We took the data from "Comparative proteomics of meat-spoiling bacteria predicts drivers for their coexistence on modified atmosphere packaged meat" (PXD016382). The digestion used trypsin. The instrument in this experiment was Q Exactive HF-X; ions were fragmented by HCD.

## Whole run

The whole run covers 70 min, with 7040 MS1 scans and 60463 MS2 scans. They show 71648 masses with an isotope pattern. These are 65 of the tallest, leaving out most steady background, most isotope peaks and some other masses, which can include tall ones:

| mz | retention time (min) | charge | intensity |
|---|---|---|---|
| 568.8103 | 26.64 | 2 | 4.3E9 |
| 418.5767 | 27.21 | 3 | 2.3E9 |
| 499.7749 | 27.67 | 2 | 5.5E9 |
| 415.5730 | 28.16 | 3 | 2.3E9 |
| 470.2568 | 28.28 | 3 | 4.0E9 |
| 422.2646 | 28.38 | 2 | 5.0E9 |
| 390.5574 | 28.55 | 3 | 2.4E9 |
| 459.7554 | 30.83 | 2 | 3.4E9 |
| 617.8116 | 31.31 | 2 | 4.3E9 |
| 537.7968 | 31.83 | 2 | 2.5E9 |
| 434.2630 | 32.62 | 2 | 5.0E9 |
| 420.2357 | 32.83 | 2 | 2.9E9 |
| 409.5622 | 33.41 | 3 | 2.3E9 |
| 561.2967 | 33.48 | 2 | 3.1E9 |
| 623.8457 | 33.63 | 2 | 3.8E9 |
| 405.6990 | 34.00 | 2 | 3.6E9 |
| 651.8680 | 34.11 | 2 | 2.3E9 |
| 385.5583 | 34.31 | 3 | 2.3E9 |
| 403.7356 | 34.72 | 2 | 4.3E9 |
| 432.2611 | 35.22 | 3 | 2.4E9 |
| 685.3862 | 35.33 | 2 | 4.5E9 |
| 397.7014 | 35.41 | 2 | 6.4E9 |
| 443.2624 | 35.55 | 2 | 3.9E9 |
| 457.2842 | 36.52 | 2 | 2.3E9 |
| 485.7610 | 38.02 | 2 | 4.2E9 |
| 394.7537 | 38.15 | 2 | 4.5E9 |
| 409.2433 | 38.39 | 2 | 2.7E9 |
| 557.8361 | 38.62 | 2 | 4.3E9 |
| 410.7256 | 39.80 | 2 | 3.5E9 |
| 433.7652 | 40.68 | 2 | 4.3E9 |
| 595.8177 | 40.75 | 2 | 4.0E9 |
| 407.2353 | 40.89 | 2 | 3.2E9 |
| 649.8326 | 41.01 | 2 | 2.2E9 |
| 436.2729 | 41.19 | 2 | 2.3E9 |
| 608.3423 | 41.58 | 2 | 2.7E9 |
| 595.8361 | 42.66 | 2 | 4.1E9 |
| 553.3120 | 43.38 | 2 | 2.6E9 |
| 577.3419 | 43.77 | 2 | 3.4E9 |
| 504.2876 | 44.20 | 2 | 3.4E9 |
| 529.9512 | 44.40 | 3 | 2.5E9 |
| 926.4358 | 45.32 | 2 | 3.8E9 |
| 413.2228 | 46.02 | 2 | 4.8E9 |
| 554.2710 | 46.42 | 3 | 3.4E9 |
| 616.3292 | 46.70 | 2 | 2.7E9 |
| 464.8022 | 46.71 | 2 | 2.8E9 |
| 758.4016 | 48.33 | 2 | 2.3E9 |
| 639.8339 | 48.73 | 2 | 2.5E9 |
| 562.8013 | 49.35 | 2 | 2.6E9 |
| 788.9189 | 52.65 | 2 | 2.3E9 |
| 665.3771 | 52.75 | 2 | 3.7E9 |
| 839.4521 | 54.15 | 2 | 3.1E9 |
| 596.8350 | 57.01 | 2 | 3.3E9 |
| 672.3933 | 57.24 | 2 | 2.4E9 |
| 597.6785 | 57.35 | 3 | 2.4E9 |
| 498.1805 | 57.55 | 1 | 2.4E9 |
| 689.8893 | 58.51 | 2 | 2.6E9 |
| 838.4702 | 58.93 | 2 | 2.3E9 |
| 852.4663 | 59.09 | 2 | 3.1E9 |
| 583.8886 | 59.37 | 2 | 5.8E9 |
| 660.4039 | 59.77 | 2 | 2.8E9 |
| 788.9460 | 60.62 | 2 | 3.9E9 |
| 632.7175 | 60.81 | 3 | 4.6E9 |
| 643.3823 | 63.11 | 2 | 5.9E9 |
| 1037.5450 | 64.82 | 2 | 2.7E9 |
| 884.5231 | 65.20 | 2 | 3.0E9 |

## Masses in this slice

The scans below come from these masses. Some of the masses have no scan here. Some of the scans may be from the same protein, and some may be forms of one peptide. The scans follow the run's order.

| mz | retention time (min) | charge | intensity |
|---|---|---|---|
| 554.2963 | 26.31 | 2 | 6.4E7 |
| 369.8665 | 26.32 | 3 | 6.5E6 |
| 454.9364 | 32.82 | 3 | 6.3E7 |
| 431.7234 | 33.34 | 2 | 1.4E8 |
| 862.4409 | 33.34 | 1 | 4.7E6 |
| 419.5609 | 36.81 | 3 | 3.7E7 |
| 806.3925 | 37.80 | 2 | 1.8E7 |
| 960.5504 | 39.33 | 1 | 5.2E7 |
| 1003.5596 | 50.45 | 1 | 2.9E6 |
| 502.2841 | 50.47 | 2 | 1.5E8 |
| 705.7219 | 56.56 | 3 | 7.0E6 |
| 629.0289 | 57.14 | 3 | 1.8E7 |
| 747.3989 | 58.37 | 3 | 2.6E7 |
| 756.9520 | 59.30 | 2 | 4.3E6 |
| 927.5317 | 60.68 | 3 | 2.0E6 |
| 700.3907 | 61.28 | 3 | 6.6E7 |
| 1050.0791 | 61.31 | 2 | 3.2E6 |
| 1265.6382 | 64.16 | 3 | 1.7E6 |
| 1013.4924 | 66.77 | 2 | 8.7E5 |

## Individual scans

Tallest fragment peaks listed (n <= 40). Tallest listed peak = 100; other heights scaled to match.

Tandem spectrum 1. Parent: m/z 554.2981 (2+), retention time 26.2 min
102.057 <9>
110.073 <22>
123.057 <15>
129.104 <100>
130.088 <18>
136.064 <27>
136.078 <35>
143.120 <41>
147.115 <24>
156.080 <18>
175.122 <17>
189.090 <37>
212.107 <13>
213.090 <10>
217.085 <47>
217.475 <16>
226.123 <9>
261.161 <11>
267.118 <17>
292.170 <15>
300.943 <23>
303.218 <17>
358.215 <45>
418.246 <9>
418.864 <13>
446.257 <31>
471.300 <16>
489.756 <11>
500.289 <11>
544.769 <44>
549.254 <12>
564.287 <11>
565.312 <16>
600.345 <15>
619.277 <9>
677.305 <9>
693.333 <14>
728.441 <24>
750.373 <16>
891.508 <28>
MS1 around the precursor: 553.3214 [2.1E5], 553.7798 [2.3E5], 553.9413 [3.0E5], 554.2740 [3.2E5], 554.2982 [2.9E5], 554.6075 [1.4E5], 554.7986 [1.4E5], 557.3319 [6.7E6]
ID: SEYKELPNK
Conf.: confident
From: Alanine--tRNA ligase (alaS, A0A1D2KAI1)
Fragment assignments: y1 = 147.115 | y2 = 261.161 | y3 = 358.215 | y4 = 471.300 | y5 = 600.345 | y6 = 728.441 | y7 = 891.508 | y7(2+) = 446.257 | b2 = 217.085 | b6 = 750.373 | y1-18 = 129.104 | y1-17 = 130.088 | b5-18 = 619.277 | a2 = 189.090 | int PN = 212.107 | int YK = 292.170 | imm. E = 102.057 | imm. Y = 136.078

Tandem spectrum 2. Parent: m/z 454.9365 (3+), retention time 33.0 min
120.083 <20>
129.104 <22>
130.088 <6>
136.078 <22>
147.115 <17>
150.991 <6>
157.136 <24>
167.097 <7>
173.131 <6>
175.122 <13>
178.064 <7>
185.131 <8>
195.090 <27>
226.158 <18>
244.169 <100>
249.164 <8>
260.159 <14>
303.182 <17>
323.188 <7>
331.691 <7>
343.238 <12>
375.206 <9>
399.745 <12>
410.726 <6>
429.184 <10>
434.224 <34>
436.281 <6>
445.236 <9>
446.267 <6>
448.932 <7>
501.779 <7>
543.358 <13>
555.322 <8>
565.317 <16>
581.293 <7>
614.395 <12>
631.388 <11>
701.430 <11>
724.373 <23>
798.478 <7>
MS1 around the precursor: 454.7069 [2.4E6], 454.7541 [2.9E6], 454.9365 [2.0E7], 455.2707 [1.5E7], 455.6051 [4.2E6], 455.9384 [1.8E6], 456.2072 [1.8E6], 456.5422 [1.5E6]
ID: GHKIEPSASLVPK
Conf.: confident
From: Alanine--tRNA ligase (alaS, A0A1D2KAI1)
Fragment assignments: y1 = 147.115 | y2 = 244.169 | y3 = 343.238 | y5 = 543.358 | y6 = 614.395 | y7 = 701.430 | y8 = 798.478 | y8(2+) = 399.745 | b2 = 195.090 | b3 = 323.188 | b5 = 565.317 | b6(2+) = 331.691 | b7(2+) = 375.206 | b8(2+) = 410.726 | y1-18 = 129.104 | y1-17 = 130.088 | y2-18 = 226.158 | b9-18(2+) = 445.236 | b10-18(2+) = 501.779 | a2 = 167.097 | p-18(3+) = 448.932 | int PSASLV = 555.322

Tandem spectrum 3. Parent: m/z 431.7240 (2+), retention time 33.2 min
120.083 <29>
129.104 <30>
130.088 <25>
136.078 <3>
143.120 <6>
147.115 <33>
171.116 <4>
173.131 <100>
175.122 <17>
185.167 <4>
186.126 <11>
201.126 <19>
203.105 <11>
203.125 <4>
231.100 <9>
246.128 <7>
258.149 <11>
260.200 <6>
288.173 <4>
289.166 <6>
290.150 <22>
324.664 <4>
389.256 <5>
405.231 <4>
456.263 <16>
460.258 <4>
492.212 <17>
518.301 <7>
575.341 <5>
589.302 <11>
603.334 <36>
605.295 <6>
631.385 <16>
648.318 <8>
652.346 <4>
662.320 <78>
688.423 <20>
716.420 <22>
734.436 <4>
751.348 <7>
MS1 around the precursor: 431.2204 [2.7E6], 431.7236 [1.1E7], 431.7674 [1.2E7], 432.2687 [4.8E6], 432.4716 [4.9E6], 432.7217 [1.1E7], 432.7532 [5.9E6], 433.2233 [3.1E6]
ID: SLGLSDDR
Conf.: confident
From: Alanine--tRNA ligase (alaS, A0A1D2KAI1)
Fragment assignments: y1 = 175.122 | y2 = 290.150 | y4 = 492.212 | y5 = 605.295 | y6 = 662.320 | b2 = 201.126 | b3 = 258.149 | a2 = 173.131 | int LG-28 = 143.120 | int LG = 171.116

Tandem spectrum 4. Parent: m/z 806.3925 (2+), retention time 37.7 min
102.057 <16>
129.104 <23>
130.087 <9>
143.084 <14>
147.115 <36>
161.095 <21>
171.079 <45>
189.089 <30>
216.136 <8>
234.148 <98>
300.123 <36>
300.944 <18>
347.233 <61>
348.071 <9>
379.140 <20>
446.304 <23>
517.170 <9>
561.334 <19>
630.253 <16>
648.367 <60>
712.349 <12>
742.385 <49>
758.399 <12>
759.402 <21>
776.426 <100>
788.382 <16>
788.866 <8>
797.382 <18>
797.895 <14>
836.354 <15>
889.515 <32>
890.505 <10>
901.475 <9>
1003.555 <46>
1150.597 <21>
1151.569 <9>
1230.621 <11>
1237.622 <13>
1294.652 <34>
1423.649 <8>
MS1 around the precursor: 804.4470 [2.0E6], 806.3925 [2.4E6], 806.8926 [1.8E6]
ID: STEGSM[Oxidation]NIQSDVLSK
Conf.: confident
From: Alanine--tRNA ligase (alaS, A0A1D2KAI1)
Fragment assignments: y1 = 147.115 | y2 = 234.148 | y3 = 347.233 | y4 = 446.304 | y5 = 561.334 | y6 = 648.367 | y7 = 776.426 | y8 = 889.515 | y9 = 1003.555 | y10 = 1150.597 | y11 = 1237.622 | y12 = 1294.652 | y13(2+) = 712.349 | b2 = 189.089 | b8 = 836.354 | y1-18 = 129.104 | y1-17 = 130.087 | y2-18 = 216.136 | y7-17 = 759.402 | b2-18 = 171.079 | b3-18 = 300.123 | a2 = 161.095 | p-18(2+) = 797.382 | imm. E = 102.057

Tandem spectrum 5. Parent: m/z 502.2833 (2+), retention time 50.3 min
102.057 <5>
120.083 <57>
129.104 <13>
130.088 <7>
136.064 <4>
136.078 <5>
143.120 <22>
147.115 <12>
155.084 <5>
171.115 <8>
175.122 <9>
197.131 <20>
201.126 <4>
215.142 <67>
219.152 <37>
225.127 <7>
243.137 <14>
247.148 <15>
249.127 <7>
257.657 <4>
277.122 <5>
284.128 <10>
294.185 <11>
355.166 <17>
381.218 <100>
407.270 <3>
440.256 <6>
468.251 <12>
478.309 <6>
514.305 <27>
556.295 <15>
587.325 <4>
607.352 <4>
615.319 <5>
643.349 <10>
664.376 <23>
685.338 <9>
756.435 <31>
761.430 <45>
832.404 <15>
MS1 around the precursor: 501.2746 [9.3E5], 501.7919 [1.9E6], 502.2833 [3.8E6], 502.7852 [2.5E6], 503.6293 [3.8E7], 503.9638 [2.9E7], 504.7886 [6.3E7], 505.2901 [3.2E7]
ID: ELPGEAIFK
Conf.: confident
From: Alanine--tRNA ligase (alaS, A0A1D2KAI1)
Fragment assignments: y1 = 147.115 | y2 = 294.185 | y3 = 407.270 | y4 = 478.309 | y5 = 607.352 | y6 = 664.376 | y7 = 761.430 | y7(2+) = 381.218 | b2 = 243.137 | y1-18 = 129.104 | y1-17 = 130.088 | b2-18 = 225.127 | a1 = 102.057 | a2 = 215.142 | int PG = 155.084 | int PGE = 284.128 | int PGEA = 355.166 | int PGEAI = 468.251 | int PGEAIF = 615.319 | imm. F = 120.083

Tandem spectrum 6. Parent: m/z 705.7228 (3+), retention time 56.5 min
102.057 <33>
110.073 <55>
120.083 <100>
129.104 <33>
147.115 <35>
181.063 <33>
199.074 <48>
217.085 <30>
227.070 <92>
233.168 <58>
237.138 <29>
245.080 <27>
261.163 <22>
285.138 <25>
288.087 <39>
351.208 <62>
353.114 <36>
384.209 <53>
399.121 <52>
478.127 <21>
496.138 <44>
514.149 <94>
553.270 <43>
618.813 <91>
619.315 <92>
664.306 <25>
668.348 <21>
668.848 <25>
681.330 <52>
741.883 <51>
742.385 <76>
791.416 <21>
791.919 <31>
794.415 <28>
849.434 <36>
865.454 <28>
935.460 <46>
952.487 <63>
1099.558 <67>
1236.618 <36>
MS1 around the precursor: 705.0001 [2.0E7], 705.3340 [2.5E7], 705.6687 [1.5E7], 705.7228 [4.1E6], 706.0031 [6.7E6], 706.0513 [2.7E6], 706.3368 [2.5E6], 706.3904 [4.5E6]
ID: FLNIEKPFM[Oxidation]YELVGTVAK
Conf.: tentative
From: Alanine--tRNA ligase (alaS, A0A1D2KAI1), if the peptide is right
Fragment assignments: y1 = 147.115 | b2 = 261.163 | b14(2+) = 849.434 | a2 = 233.168 | imm. F = 120.083

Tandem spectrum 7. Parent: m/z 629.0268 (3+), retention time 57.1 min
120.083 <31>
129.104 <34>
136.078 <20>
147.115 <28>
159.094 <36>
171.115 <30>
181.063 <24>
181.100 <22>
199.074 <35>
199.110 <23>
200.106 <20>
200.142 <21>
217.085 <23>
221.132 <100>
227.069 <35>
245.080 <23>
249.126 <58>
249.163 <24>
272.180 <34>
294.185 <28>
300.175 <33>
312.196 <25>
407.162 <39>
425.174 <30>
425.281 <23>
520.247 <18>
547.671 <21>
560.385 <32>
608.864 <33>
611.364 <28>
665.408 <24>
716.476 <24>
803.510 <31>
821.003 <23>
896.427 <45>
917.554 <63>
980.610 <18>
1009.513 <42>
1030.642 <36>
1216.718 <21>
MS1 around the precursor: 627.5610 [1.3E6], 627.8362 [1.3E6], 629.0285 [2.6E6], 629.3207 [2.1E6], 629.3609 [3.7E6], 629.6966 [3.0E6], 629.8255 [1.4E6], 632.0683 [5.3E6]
ID: EDPTLLWINSGVATLKK
Conf.: confident
From: Alanine--tRNA ligase (alaS, A0A1D2KAI1)
Fragment assignments: y1 = 147.115 | y5 = 560.385 | y7 = 716.476 | y8 = 803.510 | y9 = 917.554 | y10 = 1030.642 | y11 = 1216.718 | y11(2+) = 608.864 | y12(2+) = 665.408 | y15(2+) = 821.003 | y15(3+) = 547.671 | b2 = 245.080 | y1-18 = 129.104 | y5-17(2+) = 272.180 | b2-18 = 227.069 | b4-18 = 425.174 | a2 = 217.085 | int PTL-18 = 294.185 | int PTL = 312.196 | int PTLL = 425.281 | int PTLLW = 611.364 | imm. W = 159.094

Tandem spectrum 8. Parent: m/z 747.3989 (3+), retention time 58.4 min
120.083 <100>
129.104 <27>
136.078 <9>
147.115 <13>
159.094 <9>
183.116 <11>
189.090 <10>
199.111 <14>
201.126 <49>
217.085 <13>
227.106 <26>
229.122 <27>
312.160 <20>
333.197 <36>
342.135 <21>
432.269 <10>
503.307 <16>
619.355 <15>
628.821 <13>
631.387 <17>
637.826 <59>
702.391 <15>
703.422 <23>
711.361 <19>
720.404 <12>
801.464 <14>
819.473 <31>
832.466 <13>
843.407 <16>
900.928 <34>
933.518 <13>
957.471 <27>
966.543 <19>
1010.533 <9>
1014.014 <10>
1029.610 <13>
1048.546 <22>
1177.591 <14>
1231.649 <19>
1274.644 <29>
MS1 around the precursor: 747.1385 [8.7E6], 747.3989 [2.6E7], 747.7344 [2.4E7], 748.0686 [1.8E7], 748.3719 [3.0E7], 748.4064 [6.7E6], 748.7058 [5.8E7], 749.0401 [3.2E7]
ID: DKLYVTVFPEDTESIAVWK
Conf.: confident
From: Alanine--tRNA ligase (alaS, A0A1D2KAI1)
Fragment assignments: y1 = 147.115 | y2 = 333.197 | y3 = 432.269 | y4 = 503.307 | y6 = 703.422 | y7 = 832.466 | y8 = 933.518 | y9 = 1048.546 | y10 = 1177.591 | y11 = 1274.644 | y11(2+) = 637.826 | y12(2+) = 711.361 | b5 = 619.355 | b6 = 720.404 | b7 = 819.473 | b8 = 966.543 | y1-18 = 129.104 | y11-18(2+) = 628.821 | b2-17 = 227.106 | b6-18 = 702.391 | b7-18 = 801.464 | int VT-18 = 183.116 | int DT-28 = 189.090 | int VT = 201.126 | int DT = 217.085 | int PED = 342.135 | imm. F = 120.083 | imm. Y = 136.078 | imm. W = 159.094

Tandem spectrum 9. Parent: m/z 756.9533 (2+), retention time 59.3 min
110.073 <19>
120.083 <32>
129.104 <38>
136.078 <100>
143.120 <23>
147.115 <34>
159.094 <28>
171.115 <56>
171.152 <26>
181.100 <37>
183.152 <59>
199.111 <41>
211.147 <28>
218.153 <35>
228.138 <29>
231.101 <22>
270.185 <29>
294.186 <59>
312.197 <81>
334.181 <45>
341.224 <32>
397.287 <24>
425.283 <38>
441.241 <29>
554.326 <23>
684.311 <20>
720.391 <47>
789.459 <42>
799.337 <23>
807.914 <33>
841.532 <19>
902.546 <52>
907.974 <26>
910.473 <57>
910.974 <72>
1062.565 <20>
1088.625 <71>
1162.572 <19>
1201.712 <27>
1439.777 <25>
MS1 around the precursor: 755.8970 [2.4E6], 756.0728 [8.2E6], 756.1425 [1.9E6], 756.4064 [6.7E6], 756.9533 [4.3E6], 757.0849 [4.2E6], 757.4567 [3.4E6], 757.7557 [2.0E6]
ID: PTLLWINSGVATLK
Conf.: fairly confident
From: Alanine--tRNA ligase (alaS, A0A1D2KAI1)
Fragment assignments: y1 = 147.115 | y8 = 789.459 | y9 = 902.546 | y10 = 1088.625 | y11 = 1201.712 | b2 = 199.111 | b3 = 312.197 | b4 = 425.283 | y1-18 = 129.104 | b2-18 = 181.100 | b3-18 = 294.186 | a2 = 171.115 | a4 = 397.287 | int GVA = 228.138 | imm. W = 159.094

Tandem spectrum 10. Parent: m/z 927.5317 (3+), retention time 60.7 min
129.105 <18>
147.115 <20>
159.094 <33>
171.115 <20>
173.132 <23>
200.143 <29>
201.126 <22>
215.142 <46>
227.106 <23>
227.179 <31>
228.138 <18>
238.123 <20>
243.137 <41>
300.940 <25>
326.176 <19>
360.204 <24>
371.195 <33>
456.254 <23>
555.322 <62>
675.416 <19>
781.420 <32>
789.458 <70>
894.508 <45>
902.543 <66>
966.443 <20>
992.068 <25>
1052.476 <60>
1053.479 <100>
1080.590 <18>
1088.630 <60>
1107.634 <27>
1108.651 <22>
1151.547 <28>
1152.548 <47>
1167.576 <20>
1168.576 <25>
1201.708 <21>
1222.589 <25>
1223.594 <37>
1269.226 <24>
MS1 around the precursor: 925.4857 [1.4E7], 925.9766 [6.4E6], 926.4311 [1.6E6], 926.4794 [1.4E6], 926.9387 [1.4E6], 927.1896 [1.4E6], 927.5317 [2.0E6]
ID: IEPSASLVPKEDPTLLWINSGVATLK isolated at M+2
Conf.: fairly confident
From: Alanine--tRNA ligase (alaS, A0A1D2KAI1)
Fragment assignments: y1 = 147.115 | y7 = 675.416 | y8 = 789.458 | y9 = 902.543 | y10 = 1088.630 | y11 = 1201.708 | b2 = 243.137 | b9 = 894.508 | y1-18 = 129.105 | a2 = 215.142 | int GVA = 228.138 | int PSASL = 456.254 | int PSASLV = 555.322 | imm. W = 159.094

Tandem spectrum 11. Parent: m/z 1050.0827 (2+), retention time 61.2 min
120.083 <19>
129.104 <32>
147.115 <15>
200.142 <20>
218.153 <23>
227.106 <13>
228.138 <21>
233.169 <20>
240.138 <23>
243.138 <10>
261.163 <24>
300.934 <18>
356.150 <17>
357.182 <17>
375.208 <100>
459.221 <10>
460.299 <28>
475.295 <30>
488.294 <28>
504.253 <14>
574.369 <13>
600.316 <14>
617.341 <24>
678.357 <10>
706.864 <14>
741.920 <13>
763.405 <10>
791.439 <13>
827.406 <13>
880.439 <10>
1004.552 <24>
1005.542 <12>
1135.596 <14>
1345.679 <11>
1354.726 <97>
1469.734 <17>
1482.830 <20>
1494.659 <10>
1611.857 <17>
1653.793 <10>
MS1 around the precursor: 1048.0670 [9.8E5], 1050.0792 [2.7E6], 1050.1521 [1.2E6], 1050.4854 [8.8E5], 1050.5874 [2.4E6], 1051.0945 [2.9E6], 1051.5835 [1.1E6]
ID: FLNIEKPFMYELVGTVAK
Conf.: confident
From: Alanine--tRNA ligase (alaS, A0A1D2KAI1)
Fragment assignments: y1 = 147.115 | y2 = 218.153 | y5 = 475.295 | y6 = 574.369 | y12 = 1354.726 | y13 = 1482.830 | y13(2+) = 741.920 | y14 = 1611.857 | b2 = 261.163 | b3 = 375.208 | b4 = 488.294 | b5 = 617.341 | b11(2+) = 706.864 | b12(2+) = 763.405 | y1-18 = 129.104 | y2-18 = 200.142 | b5-17 = 600.316 | a2 = 233.169 | a4 = 460.299 | int LN = 228.138 | int IE = 243.138 | int NIE = 357.182 | imm. F = 120.083

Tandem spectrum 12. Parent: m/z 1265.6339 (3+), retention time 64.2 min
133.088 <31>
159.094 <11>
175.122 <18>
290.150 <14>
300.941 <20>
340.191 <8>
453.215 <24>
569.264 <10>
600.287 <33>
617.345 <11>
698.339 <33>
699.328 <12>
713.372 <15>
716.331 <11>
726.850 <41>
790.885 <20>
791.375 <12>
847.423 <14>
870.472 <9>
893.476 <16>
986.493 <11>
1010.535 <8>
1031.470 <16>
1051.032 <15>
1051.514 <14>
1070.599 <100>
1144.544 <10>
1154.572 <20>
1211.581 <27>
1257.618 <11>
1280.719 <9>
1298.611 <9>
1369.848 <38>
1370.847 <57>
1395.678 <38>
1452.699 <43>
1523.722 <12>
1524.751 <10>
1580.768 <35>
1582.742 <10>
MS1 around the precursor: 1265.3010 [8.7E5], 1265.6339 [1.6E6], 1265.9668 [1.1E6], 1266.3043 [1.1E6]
ID: SLGLSDDRIIPIEDNFWEIGAGPSGPNTEIFYDR isolated at M+1
Conf.: fairly confident
From: Alanine--tRNA ligase (alaS, A0A1D2KAI1)
Fragment assignments: y1 = 175.122 | y2 = 290.150 | y3 = 453.215 | y4 = 600.287 | y5 = 713.372 | y9 = 1154.572 | y10 = 1211.581 | y11 = 1298.611 | y12 = 1395.678 | y12(2+) = 698.339 | y13 = 1452.699 | y13(2+) = 726.850 | y14 = 1523.722 | y15 = 1580.768 | y15(2+) = 790.885 | y16(2+) = 847.423 | b10 = 1070.599 | b12 = 1280.719 | b16(2+) = 893.476 | b17(2+) = 986.493 | b18(2+) = 1051.032 | y9-17(2+) = 569.264 | int PIE = 340.191 | int PIEDNF = 716.331 | imm. W = 159.094

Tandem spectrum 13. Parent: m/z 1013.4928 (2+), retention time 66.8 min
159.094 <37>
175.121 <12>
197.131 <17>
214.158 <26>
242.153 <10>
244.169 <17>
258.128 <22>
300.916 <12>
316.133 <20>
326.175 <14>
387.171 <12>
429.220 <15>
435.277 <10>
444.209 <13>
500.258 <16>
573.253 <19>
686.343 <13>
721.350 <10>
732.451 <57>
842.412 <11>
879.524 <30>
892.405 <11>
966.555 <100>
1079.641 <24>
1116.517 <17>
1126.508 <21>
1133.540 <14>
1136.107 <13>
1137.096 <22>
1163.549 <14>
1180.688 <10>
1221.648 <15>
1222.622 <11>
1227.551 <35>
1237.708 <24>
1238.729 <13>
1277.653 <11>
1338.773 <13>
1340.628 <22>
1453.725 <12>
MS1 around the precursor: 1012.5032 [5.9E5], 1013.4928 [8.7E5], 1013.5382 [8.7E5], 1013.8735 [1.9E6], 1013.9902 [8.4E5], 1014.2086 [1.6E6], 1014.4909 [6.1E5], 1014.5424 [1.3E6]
ID: WAWELLTSDEWFAM[Oxidation]PK
Conf.: fairly confident
From: Alanine--tRNA ligase (alaS, A0A1D2KAI1)
Fragment assignments: y2 = 244.169 | y9 = 1126.508 | y10 = 1227.551 | y11 = 1340.628 | y12 = 1453.725 | b2 = 258.128 | b3 = 444.209 | b4 = 573.253 | b5 = 686.343 | y10-64 = 1163.549 | int AWE = 387.171 | int WEL = 429.220 | int AWEL = 500.258 | imm. W = 159.094

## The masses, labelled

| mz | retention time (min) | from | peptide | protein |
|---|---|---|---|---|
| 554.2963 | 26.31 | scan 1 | SEYKELPNK | alaS |
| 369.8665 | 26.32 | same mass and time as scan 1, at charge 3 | SEYKELPNK | alaS |
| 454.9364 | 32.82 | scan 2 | GHKIEPSASLVPK | alaS |
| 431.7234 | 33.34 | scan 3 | SLGLSDDR | alaS |
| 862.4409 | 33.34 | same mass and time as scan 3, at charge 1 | SLGLSDDR | alaS |
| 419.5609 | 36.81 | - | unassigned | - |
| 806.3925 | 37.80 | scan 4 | STEGSM[Oxidation]NIQSDVLSK | alaS |
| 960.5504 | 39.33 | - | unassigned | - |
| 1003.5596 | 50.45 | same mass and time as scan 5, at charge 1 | ELPGEAIFK | alaS |
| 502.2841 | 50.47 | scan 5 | ELPGEAIFK | alaS |
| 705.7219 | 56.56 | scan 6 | FLNIEKPFM[Oxidation]YELVGTVAK (uncertain) | alaS, if the peptide is right |
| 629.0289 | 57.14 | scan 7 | EDPTLLWINSGVATLKK | alaS |
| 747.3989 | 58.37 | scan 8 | DKLYVTVFPEDTESIAVWK | alaS |
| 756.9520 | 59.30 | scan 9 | PTLLWINSGVATLK | alaS |
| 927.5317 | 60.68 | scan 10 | IEPSASLVPKEDPTLLWINSGVATLK isolated at M+2 | alaS |
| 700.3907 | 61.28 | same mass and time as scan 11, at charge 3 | FLNIEKPFMYELVGTVAK | alaS |
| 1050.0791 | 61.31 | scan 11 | FLNIEKPFMYELVGTVAK | alaS |
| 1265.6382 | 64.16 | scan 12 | SLGLSDDRIIPIEDNFWEIGAGPSGPNTEIFYDR isolated at M+1 | alaS |
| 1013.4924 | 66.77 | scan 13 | WAWELLTSDEWFAM[Oxidation]PK | alaS |

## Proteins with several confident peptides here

- Scans 1, 2, 3, 4, 5, 7, 8, 9, 10, 11, 12 and 13: 12 peptides of Alanine--tRNA ligase (alaS, A0A1D2KAI1). These scans cover residues 21-50, 107-175, 218-226, 321-338, 390-398 and 442-456 of its 881 residues. Scan 6 may belong here too.